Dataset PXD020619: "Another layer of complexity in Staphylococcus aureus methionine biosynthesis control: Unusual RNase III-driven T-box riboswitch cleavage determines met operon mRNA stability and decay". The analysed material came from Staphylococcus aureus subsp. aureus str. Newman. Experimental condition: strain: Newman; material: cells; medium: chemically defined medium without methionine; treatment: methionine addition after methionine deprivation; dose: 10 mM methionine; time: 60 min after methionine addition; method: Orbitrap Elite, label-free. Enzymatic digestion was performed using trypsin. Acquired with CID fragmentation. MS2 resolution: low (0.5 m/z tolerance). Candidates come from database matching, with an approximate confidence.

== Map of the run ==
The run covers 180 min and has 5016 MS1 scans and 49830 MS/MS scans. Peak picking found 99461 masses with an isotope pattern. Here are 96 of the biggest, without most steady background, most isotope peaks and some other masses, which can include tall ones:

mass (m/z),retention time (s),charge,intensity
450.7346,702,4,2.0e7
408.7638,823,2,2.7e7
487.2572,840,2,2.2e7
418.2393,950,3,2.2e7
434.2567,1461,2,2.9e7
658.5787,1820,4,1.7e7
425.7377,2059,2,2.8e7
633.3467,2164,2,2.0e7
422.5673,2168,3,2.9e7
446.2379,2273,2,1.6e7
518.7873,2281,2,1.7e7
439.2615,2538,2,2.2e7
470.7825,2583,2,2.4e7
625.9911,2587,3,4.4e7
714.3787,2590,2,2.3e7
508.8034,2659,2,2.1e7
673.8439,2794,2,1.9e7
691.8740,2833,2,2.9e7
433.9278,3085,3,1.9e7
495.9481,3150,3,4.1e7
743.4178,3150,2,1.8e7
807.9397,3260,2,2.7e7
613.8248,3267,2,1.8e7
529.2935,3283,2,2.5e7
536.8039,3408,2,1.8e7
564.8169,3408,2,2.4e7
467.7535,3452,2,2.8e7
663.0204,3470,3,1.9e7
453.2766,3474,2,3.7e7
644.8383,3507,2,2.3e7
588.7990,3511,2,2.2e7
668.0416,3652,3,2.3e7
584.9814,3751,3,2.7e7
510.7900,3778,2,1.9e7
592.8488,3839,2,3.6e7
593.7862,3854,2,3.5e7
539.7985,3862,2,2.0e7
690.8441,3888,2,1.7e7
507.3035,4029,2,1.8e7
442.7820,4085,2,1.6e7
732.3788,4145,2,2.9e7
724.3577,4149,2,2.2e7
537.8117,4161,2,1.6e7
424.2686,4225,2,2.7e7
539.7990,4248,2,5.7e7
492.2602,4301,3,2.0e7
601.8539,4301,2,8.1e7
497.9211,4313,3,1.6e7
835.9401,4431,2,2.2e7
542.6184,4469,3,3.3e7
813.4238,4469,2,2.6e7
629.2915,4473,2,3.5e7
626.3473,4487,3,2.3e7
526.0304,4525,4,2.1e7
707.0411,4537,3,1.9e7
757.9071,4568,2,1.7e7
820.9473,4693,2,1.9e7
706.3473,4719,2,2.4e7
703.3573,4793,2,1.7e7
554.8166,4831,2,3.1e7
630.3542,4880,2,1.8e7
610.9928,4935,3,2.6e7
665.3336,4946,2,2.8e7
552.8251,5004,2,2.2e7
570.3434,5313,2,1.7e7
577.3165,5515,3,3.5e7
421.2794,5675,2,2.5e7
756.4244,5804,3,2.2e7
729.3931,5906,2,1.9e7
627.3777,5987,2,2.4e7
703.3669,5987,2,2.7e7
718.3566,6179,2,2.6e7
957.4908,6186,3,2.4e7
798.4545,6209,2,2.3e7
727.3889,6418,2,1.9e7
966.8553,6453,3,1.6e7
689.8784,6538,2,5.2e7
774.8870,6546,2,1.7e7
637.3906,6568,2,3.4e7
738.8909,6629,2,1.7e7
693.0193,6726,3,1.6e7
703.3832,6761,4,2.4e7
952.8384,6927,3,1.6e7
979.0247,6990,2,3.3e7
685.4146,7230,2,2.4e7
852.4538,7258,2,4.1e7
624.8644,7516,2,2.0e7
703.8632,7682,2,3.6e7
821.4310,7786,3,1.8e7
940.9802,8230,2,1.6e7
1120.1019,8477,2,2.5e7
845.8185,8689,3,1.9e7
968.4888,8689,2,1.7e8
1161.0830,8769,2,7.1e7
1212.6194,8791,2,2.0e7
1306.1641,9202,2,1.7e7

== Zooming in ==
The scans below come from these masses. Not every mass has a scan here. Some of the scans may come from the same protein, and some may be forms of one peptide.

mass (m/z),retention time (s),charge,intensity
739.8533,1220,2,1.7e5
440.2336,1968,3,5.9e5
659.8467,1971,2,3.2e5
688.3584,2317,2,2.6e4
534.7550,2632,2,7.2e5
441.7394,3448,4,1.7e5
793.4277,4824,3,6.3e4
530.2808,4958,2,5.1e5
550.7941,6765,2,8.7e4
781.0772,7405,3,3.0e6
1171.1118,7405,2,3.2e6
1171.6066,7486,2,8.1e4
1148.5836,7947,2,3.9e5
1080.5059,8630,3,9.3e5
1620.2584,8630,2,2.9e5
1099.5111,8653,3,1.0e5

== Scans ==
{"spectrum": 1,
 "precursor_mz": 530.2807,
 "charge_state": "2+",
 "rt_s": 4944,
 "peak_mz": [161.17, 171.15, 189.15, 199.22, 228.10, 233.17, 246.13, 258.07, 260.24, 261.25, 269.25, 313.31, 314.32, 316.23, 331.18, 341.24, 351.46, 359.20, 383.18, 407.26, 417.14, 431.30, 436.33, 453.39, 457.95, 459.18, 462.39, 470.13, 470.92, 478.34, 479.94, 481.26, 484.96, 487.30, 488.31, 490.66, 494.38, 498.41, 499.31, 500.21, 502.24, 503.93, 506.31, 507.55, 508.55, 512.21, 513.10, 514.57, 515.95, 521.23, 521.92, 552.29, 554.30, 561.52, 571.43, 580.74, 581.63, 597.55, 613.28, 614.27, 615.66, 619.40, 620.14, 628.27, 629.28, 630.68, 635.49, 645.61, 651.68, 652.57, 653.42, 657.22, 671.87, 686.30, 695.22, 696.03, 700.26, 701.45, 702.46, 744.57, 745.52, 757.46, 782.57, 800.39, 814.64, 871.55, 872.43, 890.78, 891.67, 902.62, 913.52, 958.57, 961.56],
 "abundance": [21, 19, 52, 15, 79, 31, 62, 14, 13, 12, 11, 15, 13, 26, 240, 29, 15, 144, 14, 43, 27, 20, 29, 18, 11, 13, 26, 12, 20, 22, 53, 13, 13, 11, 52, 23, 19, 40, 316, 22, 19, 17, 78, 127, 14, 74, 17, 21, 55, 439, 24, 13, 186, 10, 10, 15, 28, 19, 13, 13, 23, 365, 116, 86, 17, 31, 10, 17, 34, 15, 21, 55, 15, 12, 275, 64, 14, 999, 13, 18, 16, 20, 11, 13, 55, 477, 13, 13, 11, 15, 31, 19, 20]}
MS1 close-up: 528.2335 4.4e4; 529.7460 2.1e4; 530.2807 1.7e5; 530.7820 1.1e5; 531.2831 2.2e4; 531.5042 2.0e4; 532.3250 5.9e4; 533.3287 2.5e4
Top hit: TSGIFFM[+15.9949]IK (0.99)
Source protein: Phosphate acetyltransferase (pta, P65862)
Matched peaks: 701.45: y5 | 871.55: y7 | 521.23: parent-H2O²⁺ | 331.18: a4 | 554.30: y4 | 359.20: b4 | 228.10: b3-H2O | 506.31: b5 | 246.13: b3 | 814.64: y6 | 479.94: y8²⁺ | 189.15: b2 | 488.31: b5-H2O | 407.26: y3 | 913.52: b8 | 436.33: y7²⁺ | 341.24: b4-H2O | 478.34: a5 | 653.42: b6 | 161.17: a2 | 872.43: y7 M+1 | 702.46: y5 M+1

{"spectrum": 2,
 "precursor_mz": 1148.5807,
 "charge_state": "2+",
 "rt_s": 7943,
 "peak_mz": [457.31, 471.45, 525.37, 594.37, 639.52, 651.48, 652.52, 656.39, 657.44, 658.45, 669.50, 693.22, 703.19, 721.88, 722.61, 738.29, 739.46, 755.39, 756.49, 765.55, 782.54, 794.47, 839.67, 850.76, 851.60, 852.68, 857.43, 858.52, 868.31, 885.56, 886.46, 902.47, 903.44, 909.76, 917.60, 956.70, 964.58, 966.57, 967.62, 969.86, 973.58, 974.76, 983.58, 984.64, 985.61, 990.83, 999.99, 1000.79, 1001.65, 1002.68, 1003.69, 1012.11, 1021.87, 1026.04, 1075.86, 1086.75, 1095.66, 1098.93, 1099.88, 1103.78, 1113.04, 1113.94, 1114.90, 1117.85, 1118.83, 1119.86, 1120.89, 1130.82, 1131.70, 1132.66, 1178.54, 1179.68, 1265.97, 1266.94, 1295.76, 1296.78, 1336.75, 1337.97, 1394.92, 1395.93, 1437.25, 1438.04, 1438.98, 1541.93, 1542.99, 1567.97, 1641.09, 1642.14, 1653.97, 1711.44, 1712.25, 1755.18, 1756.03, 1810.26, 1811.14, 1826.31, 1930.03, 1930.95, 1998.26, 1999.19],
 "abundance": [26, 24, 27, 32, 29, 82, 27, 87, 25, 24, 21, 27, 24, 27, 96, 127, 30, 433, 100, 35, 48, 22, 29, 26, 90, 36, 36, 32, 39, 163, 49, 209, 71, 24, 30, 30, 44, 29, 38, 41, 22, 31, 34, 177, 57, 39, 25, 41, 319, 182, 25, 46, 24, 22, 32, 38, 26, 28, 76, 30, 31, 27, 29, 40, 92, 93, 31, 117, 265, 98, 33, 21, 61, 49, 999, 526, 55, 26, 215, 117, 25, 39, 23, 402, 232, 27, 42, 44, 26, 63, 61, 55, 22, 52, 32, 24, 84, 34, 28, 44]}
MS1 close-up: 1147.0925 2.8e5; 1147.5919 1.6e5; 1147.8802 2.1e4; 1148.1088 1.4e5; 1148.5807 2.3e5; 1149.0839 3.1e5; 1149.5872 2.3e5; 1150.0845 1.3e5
Top hit: [+57.0215]-LQGDANVFVFPSLEAGNIGYK (0.60); else [+57.0215]-IQGDANVFVFPSLEAGNIGYK (0.10); else none of these (0.30)
The I/L forms fit the peaks equally well.
Source protein: Phosphate acetyltransferase (pta, P65862), if the peptide is right
Matched peaks (first sequence): 1295.76: y12 | 1296.78: y12 M+1 | 755.39: b7 | 1541.93: y14 | 1001.65: b9 | 1131.70: b10-NH3 or y11-NH3 | 1542.99: y14 M+1 | 1394.92: y13 | 902.47: b8 | 1002.68: b9 M+1 | 984.64: b9-NH3 | 885.56: b8-NH3 | 738.29: b7-NH3 | 1130.82: b10-H2O or y11-H2O | 1395.93: y13 M+1 | 756.49: b7 M+1 | 722.61: y7 | 851.60: y8 | 656.39: b6 | 1930.03: b18 | 651.48: y6 | 903.44: b8 M+1 | 985.61: b9-NH3 M+1 | 1755.18: y16 | 886.46: b8-NH3 M+1 | 1642.14: y15 M+1 | 964.58: y9 | 1641.09: y15 | 852.68: y8 M+1 | 983.58: b9-H2O | 1930.95: b18 M+1 | 594.37: y5 | 739.46: b7-NH3 M+1 | 1998.26: y19 | 652.52: y6 M+1 | 525.37: b5-NH3 | 657.44: b6 M+1 | 471.45: b4 | 1756.03: y16 M+1 | 973.58: a9

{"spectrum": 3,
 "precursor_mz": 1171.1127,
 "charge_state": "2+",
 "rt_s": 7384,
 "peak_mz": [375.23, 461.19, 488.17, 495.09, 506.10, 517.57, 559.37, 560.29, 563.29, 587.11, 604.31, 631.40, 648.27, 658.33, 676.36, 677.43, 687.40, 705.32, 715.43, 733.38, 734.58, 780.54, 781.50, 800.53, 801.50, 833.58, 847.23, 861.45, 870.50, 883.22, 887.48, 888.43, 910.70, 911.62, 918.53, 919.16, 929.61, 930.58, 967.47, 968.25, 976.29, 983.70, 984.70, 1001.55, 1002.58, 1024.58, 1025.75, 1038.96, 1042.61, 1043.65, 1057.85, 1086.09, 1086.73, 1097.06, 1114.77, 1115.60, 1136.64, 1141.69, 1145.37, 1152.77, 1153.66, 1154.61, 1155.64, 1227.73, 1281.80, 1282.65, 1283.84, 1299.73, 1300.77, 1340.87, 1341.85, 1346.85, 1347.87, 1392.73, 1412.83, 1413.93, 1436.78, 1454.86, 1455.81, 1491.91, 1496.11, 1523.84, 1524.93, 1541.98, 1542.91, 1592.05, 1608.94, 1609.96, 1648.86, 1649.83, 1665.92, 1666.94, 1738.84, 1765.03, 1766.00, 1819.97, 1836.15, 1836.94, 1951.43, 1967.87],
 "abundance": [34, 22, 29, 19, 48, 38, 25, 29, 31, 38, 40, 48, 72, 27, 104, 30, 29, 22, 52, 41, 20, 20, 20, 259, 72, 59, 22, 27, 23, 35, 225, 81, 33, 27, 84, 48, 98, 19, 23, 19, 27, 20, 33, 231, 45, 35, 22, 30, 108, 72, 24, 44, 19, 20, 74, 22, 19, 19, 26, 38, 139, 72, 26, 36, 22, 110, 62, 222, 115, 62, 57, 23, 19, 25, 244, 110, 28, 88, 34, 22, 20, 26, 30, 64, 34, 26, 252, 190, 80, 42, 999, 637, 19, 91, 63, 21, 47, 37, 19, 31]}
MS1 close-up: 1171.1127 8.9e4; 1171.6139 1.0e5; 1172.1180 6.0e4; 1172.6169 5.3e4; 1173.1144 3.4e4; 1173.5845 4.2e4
Top hit: LGGYDAVGPVLQGLNSPVNDLSR (0.99)
Source protein: Phosphate acetyltransferase (pta, P65862)
Matched peaks: 1665.92: y16 | 1666.94: y16 M+1 | 800.53: y7 | 1608.94: y15 | 1412.83: y13 | 1001.55: y9 | 887.48: y8 | 1299.73: y12 | 1609.96: y15 M+1 | 1153.66: b12-NH3 or y11-H2O | 1300.77: y12 M+1 | 1282.65: y12-NH3 | 1413.93: y13 M+1 | 1042.61: b11 | 676.36: b7 | 929.61: b10 | 1765.03: y17 | 1454.86: b15 | 918.53: y18²⁺ | 888.43: y8 M+1 | 1648.86: y16-NH3 | 1043.65: b11 M+1 | 801.50: y7 M+1 | 1541.98: b16 | 1766.00: y17 M+1 | 1283.84: y12-NH3 M+1 | 1340.87: b14 | 833.58: y16²⁺ | 1341.85: b14 M+1 | 715.43: b8-H2O | 1836.15: y18 | 1002.58: y9 M+1 | 1086.09: y21²⁺ | 1649.83: y16-NH3 M+1 | 733.38: b8 | 604.31: y5 | 1152.77: b12-H2O | 1227.73: b13 | 1024.58: b11-H2O | 883.22: y17²⁺ | 1542.91: b16 M+1 | 375.23: y3 | 1455.81: b15 M+1 | 1524.93: b16-NH3 | 677.43: b7 M+1 | 1436.78: b15-H2O | 658.33: b7-H2O | 1523.84: b16-H2O | 559.37: b6-H2O | 870.50: y8-NH3 | 1025.75: b11-H2O M+1 | 1281.80: y12-H2O | 705.32: a8 | 930.58: b10 M+1

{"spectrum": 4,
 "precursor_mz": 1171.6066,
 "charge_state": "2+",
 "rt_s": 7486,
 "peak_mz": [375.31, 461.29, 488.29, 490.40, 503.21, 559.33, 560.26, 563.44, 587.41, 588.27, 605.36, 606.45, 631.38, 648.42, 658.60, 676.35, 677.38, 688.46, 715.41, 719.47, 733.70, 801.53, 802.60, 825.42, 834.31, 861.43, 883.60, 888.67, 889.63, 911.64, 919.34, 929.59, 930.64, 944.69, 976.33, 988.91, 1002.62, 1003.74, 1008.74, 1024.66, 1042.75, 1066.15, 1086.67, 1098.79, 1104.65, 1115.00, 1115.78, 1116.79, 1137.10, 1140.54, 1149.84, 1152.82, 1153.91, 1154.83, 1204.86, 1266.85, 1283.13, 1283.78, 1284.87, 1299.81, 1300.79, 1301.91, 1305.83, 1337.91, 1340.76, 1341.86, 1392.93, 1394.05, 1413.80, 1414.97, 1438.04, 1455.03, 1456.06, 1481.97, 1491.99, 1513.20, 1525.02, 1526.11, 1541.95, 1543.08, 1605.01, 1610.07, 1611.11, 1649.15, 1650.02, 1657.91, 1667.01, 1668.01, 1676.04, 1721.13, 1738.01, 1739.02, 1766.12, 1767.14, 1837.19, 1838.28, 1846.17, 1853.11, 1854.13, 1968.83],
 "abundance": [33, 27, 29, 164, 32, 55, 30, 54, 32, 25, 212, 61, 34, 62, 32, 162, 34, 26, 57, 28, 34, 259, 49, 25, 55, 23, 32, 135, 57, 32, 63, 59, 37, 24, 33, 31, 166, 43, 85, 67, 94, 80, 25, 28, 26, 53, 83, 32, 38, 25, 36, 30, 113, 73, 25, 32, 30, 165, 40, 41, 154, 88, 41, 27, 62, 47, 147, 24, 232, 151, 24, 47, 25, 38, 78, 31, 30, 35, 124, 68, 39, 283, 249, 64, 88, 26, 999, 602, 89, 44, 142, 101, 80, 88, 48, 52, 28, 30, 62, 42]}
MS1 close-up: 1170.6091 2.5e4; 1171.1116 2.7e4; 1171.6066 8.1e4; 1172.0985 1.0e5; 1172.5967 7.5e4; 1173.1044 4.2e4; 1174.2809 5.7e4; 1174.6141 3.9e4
Against scan 3, this peptide measures about 0.99 Da heavier. Recurring here: scan 3's b7, b10, b11, b14, b15, b16, y3 and y17²⁺.
Top hit: LGGYDAVGPVLQGLNSPVN[+0.9840]DLSR (0.98)
Source protein: Phosphate acetyltransferase (pta, P65862)
Matched peaks: 1667.01: y16 | 1668.01: y16 M+1 | 1610.07: y15 | 801.53: y7 | 1611.11: y15 M+1 | 1413.80: y13 | 605.36: y5 | 1002.62: y9 | 1283.78: y12-NH3 | 490.40: y4 | 676.35: b7 | 1300.79: y12 | 1414.97: y13 M+1 | 1738.01: b18 | 888.67: y8 | 1541.95: b16 | 1739.02: b18 M+1 | 1042.75: b11 | 1767.14: y17 M+1 | 1301.91: y12 M+1 | 1650.02: y16-NH3 | 1115.78: y10 | 1766.12: y17 | 1543.08: b16 M+1 | 1024.66: b11-H2O | 648.42: a7 | 1340.76: b14 | 606.45: y5 M+1 | 929.59: b10 | 715.41: b8-H2O | 889.63: y8 M+1 | 559.33: b6-H2O | 1838.28: y18 M+1 | 1837.19: y18 | 1455.03: b15 | 1341.86: b14 M+1 | 1003.74: y9 M+1 | 1284.87: y12-NH3 M+1 | 930.64: b10 M+1 | 677.38: b7 M+1 | 375.31: y3 | 587.41: y5-H2O | 911.64: b10-H2O | 1116.79: y10 M+1 | 883.60: y17²⁺ | 1152.82: b12-H2O | 1853.11: b19 | 488.29: b5-H2O | 1456.06: b15 M+1 | 1086.67: y21²⁺

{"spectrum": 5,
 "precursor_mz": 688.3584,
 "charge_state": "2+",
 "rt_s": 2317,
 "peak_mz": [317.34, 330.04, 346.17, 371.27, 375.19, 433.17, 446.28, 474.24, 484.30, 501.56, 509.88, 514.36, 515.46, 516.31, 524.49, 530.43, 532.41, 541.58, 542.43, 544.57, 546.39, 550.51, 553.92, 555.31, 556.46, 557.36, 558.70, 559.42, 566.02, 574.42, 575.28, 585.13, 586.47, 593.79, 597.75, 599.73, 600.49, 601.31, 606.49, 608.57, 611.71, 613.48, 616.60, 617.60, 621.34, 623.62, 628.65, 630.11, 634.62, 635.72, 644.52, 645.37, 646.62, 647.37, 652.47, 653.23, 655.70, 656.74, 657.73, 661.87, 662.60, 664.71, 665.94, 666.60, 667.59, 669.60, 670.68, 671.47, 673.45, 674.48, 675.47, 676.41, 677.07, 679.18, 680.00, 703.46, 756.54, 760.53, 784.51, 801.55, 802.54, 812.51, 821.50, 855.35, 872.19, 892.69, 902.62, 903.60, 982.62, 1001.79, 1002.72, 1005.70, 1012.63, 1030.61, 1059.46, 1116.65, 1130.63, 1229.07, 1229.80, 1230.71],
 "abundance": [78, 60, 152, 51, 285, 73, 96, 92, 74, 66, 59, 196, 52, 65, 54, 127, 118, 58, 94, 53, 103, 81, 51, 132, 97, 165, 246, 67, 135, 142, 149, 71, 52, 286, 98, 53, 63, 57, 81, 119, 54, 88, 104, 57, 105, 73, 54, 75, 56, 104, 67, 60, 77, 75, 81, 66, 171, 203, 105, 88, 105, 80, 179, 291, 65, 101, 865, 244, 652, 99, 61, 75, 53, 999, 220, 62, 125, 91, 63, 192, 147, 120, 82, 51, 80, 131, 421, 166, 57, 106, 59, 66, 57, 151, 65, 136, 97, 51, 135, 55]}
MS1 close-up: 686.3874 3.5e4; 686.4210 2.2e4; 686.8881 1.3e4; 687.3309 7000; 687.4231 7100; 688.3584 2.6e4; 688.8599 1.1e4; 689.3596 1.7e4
Top hit: [+57.0215]-SDDVTKVQEAVK (0.70); else none of these (0.30)
Source protein: Phosphate acetyltransferase (pta, P65862), if the peptide is right
Matched peaks: 679.18: parent-H2O²⁺ | 673.45: y6 | 902.62: y8 | 375.19: b3 | 801.55: y7 | 903.60: y8 M+1 | 557.36: y5-NH3 or b5-H2O | 575.28: b5 | 574.42: y5 | 1116.65: y10 | 1229.80: b11 | 1001.79: y9 | 616.60: y11²⁺ | 674.48: y6 M+1 | 1130.63: b10 | 446.28: y4 | 474.24: b4 | 317.34: y3 | 1059.46: b9 | 703.46: b6 | 1002.72: y9 M+1 | 1230.71: b11 M+1

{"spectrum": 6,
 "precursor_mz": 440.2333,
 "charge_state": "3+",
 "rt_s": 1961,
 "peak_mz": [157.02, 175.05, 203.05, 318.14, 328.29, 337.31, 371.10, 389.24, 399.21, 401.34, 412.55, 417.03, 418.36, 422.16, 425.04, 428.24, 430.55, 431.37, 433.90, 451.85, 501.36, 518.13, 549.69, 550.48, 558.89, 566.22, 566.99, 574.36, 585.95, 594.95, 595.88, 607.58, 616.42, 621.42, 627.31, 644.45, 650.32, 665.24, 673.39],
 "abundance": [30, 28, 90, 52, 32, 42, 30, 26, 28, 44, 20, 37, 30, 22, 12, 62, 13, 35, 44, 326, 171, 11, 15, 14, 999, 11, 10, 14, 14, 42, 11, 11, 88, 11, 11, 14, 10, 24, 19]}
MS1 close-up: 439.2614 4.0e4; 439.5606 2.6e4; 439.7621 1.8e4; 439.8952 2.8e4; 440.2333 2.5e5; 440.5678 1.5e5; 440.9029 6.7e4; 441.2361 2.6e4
Top hit: SDDVTKVQEAVK (0.99)
Source protein: Phosphate acetyltransferase (pta, P65862)
Matched peaks: 558.89: y10²⁺ | 451.85: y8²⁺ | 501.36: y9²⁺ | 203.05: b2 | 616.42: y11²⁺ | 318.14: b3 | 401.34: y7²⁺ | 337.31: y6²⁺ | 417.03: b4 | 175.05: a2 | 399.21: b4-H2O

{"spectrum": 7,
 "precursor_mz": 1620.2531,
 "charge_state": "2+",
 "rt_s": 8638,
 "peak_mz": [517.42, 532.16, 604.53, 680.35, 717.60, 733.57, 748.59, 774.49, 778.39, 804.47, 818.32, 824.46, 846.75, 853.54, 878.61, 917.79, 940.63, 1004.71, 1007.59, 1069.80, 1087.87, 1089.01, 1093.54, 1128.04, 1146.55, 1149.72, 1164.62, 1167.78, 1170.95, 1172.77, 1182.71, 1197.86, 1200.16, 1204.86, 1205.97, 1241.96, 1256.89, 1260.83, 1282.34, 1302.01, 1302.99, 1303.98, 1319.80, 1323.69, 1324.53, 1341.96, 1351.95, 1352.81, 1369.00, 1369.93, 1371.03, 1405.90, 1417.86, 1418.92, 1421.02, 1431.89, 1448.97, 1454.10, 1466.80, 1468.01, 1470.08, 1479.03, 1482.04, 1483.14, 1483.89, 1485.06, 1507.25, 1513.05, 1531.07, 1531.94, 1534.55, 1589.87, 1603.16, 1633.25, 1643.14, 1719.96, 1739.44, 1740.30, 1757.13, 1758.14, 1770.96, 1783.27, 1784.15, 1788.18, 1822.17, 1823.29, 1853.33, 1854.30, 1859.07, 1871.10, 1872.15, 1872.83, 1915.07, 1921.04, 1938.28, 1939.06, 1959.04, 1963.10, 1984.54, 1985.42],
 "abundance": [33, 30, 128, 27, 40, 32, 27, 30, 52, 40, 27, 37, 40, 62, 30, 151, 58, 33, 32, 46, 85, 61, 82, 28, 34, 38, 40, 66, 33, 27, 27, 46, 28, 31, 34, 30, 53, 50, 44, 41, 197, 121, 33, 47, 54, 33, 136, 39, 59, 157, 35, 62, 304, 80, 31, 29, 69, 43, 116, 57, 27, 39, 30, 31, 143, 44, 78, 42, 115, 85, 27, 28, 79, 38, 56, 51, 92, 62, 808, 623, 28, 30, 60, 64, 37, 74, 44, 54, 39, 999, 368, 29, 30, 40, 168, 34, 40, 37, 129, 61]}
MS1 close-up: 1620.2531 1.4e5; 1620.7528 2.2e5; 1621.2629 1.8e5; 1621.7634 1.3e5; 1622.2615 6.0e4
Top hit: GDEQYIFGDC[+57.0215]AINPELDSQGLAEIAVESAK (0.99)
Source protein: Phosphate acetyltransferase (pta, P65862)
Matched peaks: 1871.10: y18 | 1757.13: y17 | 1758.14: y17 M+1 | 1872.15: y18 M+1 | 1417.86: y14 | 1302.99: y13 | 1938.28: b17 | 1369.93: b12 | 917.79: y9 | 1483.89: b13 | 1351.95: b12-H2O | 604.53: y6 | 1303.98: y13 M+1 | 1466.80: b13-NH3 | 1531.07: y15 | 1531.94: y15 M+1 | 1087.87: y11 | 1418.92: y14 M+1 | 1167.78: b10-H2O | 853.54: b7 | 1089.01: y11 M+1 | 1643.14: y16-NH3 | 1256.89: b11 | 1069.80: y11-H2O | 1197.86: y12-H2O | 1485.06: b13 M+1 | 1513.05: y15-H2O | 846.75: y8 | 717.60: y7 | 1921.04: b17-NH3 | 1371.03: b12 M+1 | 1341.96: a12 | 1007.59: b9-H2O

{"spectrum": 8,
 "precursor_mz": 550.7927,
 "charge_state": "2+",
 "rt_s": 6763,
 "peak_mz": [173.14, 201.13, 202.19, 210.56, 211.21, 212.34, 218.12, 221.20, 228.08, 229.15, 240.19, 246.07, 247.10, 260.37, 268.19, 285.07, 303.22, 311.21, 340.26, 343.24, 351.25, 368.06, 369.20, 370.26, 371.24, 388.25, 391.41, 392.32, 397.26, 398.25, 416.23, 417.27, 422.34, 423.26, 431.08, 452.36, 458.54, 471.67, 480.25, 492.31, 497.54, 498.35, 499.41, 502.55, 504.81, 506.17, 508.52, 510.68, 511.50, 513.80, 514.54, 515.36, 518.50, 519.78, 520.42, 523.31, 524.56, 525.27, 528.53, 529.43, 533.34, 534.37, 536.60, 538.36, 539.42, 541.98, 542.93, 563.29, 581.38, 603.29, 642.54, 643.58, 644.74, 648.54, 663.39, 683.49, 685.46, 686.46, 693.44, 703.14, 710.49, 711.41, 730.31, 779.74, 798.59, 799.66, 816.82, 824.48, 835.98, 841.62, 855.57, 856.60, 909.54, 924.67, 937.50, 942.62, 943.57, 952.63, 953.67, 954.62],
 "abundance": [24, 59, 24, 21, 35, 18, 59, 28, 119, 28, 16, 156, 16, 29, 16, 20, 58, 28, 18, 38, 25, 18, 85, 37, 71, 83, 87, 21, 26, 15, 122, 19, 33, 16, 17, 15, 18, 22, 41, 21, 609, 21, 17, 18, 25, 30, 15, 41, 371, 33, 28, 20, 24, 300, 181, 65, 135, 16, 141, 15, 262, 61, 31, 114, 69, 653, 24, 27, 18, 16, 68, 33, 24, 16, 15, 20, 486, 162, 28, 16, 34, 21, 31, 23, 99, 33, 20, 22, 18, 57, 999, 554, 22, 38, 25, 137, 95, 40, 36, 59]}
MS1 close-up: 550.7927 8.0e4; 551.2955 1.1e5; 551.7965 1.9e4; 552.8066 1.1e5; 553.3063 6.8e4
Top hit: [+57.0215]-TSGIFFMIK (0.75); else none of these (0.25)
Source protein: Phosphate acetyltransferase (pta, P65862), if the peptide is right
Matched peaks: 855.57: y7 | 541.98: parent-H2O²⁺ | 856.60: y7 M+1 | 685.46: y5 | 520.42: y4-H2O | 686.46: y5 M+1 | 246.07: b2 | 942.62: y8 | 416.23: b4 | 228.08: b2-H2O | 538.36: y4 | 798.59: y6 | 943.57: y8 M+1 | 391.41: y3 | 954.62: b8 | 218.12: a2 | 303.22: b3 | 924.67: y8-H2O | 710.49: b6 | 799.66: y6 M+1 | 260.37: y2 | 563.29: b5 | 392.32: y3 M+1 | 711.41: b6 M+1 | 417.27: b4 M+1

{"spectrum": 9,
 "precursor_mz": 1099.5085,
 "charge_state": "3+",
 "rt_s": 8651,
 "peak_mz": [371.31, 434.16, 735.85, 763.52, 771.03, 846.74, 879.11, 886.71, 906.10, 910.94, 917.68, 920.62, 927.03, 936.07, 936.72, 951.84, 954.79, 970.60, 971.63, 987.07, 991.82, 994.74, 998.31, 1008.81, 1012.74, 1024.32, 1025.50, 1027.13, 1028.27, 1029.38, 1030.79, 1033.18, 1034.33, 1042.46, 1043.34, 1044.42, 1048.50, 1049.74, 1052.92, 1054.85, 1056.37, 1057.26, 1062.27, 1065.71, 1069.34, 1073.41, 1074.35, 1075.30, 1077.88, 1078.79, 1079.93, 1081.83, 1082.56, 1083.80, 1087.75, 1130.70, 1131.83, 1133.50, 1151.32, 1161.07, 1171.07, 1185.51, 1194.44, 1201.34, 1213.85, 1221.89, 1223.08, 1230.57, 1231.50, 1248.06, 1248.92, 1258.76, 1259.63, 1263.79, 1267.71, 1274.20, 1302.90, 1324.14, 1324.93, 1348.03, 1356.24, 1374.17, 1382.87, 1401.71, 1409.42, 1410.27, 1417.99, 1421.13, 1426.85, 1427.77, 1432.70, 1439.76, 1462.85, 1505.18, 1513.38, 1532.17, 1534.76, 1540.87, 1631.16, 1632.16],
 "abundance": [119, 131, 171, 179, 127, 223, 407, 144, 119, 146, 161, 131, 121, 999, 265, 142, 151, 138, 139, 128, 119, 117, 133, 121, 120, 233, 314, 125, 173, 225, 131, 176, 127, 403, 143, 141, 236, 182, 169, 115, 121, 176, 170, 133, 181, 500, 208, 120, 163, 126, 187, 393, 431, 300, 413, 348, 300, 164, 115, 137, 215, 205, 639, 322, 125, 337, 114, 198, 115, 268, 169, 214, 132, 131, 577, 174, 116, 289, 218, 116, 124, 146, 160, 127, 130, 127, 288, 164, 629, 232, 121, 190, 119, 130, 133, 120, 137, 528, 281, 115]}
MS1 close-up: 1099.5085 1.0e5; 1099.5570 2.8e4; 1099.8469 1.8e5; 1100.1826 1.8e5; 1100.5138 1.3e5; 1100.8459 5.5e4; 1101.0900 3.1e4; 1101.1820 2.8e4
Top hit: [+57.0215]-GDEQYIFGDC[+57.0215]AINPELDSQGLAEIAVESAK (0.35); else none of these (0.65)
Source protein: Phosphate acetyltransferase (pta, P65862), if the peptide is right
Matched peaks: 936.07: y18²⁺ | 1194.44: y23²⁺ | 1426.85: b12 | 1267.71: y24²⁺ | 1540.87: b13 | 1082.56: b9 | 1087.75: y11 | 879.11: y17²⁺ | 1417.99: y14 | 1427.77: b12 M+1 | 846.74: y8 | 763.52: b6 | 1028.27: y20²⁺ | 917.68: y9 | 1382.87: b25²⁺ | 998.31: b17²⁺ | 1030.79: y10 | 1012.74: y10-H2O | 1302.90: y13

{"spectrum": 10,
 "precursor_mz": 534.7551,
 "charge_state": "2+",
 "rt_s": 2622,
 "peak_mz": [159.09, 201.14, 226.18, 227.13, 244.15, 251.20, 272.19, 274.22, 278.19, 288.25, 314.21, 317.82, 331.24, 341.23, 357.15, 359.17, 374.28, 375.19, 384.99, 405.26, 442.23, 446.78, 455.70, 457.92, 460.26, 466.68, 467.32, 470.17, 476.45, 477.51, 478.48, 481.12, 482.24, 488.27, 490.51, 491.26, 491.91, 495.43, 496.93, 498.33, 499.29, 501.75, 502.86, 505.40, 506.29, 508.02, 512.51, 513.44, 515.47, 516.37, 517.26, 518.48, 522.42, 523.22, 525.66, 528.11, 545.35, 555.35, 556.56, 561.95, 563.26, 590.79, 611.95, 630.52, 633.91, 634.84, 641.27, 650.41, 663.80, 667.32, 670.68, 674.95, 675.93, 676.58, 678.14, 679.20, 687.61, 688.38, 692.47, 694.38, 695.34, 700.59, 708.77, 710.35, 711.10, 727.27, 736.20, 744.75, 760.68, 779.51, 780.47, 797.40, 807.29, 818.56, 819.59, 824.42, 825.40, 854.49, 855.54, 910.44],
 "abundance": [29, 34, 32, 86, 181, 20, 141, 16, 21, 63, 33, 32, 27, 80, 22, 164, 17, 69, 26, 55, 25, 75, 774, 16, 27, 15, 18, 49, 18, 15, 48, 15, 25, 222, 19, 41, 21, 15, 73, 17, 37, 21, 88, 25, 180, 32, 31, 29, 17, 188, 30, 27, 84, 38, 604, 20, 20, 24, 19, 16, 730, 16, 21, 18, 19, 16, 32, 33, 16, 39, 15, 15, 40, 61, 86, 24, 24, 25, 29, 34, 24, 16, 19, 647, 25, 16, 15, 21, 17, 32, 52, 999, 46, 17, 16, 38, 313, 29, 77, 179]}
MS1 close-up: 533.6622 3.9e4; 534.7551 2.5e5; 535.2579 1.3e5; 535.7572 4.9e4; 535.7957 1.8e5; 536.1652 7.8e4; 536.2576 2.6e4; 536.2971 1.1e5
Top hit: SALSFGM[+15.9949]DPK (0.99)
Source protein: Phosphate acetyltransferase (pta, P65862)
Matched peaks: 797.40: y7 | 455.70: y8²⁺ | 563.26: y5 | 710.35: y6 | 525.66: parent-H2O²⁺ | 825.40: b8 | 488.27: b5-H2O or y4-H2O | 244.15: y2 or a3 | 506.29: y4 or b5 | 910.44: y8 | 359.17: y3 or b4 | 272.19: b3 | 227.13: y2-NH3 | 341.23: b4-H2O or y3-H2O | 807.29: b8-H2O | 226.18: y2-H2O | 159.09: b2 | 331.24: a4

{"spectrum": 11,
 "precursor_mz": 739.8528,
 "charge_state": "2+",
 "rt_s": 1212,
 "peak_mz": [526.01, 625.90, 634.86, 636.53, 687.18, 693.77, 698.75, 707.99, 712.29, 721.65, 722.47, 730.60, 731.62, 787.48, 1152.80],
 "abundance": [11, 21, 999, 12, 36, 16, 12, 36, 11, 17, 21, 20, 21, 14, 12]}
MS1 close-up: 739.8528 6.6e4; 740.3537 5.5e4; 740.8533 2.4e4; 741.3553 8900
Top hit: unidentified

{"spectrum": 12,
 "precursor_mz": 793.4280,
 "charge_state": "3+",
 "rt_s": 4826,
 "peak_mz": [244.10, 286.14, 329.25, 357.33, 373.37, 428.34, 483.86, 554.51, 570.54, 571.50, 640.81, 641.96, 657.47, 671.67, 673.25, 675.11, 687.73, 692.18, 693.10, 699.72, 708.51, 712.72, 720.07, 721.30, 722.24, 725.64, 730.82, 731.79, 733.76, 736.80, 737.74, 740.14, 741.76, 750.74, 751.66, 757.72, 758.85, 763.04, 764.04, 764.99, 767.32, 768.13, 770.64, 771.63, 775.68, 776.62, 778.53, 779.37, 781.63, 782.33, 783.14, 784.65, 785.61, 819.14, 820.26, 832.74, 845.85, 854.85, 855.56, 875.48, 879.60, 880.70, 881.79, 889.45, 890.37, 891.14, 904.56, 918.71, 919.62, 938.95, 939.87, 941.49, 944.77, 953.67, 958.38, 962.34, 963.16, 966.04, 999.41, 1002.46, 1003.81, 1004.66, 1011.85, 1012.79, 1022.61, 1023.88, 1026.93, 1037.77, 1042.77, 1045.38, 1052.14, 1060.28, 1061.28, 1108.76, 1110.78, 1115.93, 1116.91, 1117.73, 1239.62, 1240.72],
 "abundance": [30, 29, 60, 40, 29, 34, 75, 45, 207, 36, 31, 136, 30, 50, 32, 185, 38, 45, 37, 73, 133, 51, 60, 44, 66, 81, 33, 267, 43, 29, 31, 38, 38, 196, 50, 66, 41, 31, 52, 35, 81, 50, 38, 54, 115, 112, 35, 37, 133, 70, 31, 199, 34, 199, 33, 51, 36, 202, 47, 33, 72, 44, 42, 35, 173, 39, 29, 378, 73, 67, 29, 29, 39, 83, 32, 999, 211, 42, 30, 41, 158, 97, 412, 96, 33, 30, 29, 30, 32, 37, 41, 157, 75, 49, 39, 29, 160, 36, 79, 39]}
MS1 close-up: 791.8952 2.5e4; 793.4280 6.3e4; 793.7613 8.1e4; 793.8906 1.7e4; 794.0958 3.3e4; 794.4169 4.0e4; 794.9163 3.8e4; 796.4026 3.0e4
Top hit: ADGLVSGAAHSTGDTVRPALQ[+0.9840]IIK (0.90)
Source protein: Phosphate acetyltransferase (pta, P65862)
Matched peaks: 962.34: y19²⁺ | 1011.85: y20²⁺ | 918.71: y18²⁺ | 731.79: y22³⁺ | 570.54: y10²⁺ | 854.85: y16²⁺ | 819.14: y15²⁺ | 750.74: y14²⁺ | 675.11: y20³⁺ | 890.37: y17²⁺ | 1116.91: b23²⁺ | 1003.81: b21²⁺ | 1060.28: b22²⁺ | 641.96: y19³⁺ | 1239.62: b14 | 1240.72: b14 M+1 | 244.10: b3 | 373.37: y3

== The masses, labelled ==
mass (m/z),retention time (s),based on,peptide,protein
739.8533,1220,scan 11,no label,-
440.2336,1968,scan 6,SDDVTKVQEAVK,pta
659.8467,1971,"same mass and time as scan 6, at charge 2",SDDVTKVQEAVK,pta
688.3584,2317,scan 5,[+57.0215]-SDDVTKVQEAVK (uncertain),"pta, if the peptide is right"
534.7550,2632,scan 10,SALSFGM[+15.9949]DPK,pta
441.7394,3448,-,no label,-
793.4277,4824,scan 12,ADGLVSGAAHSTGDTVRPALQ[+0.9840]IIK,pta
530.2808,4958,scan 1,TSGIFFM[+15.9949]IK,pta
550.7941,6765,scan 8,[+57.0215]-TSGIFFMIK (uncertain),"pta, if the peptide is right"
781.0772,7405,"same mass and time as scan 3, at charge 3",LGGYDAVGPVLQGLNSPVNDLSR,pta
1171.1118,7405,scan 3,LGGYDAVGPVLQGLNSPVNDLSR,pta
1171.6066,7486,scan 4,LGGYDAVGPVLQGLNSPVN[+0.9840]DLSR,pta
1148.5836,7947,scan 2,[+57.0215]-LQGDANVFVFPSLEAGNIGYK (uncertain),"pta, if the peptide is right"
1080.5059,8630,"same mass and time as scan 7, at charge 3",GDEQYIFGDC[+57.0215]AINPELDSQGLAEIAVESAK,pta
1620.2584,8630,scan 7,GDEQYIFGDC[+57.0215]AINPELDSQGLAEIAVESAK,pta
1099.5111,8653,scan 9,[+57.0215]-GDEQYIFGDC[+57.0215]AINPELDSQGLAEIAVESAK (only a guess),"pta, if the peptide is right"

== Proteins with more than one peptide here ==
- Scans 1, 3, 4, 6, 7, 10 and 12: 6 peptides of Phosphate acetyltransferase (pta, P65862). These scans cover residues 118-141, 149-197, 211-222 and 286-308 of its 328 residues. Scans 2, 5, 8 and 9 may belong here too.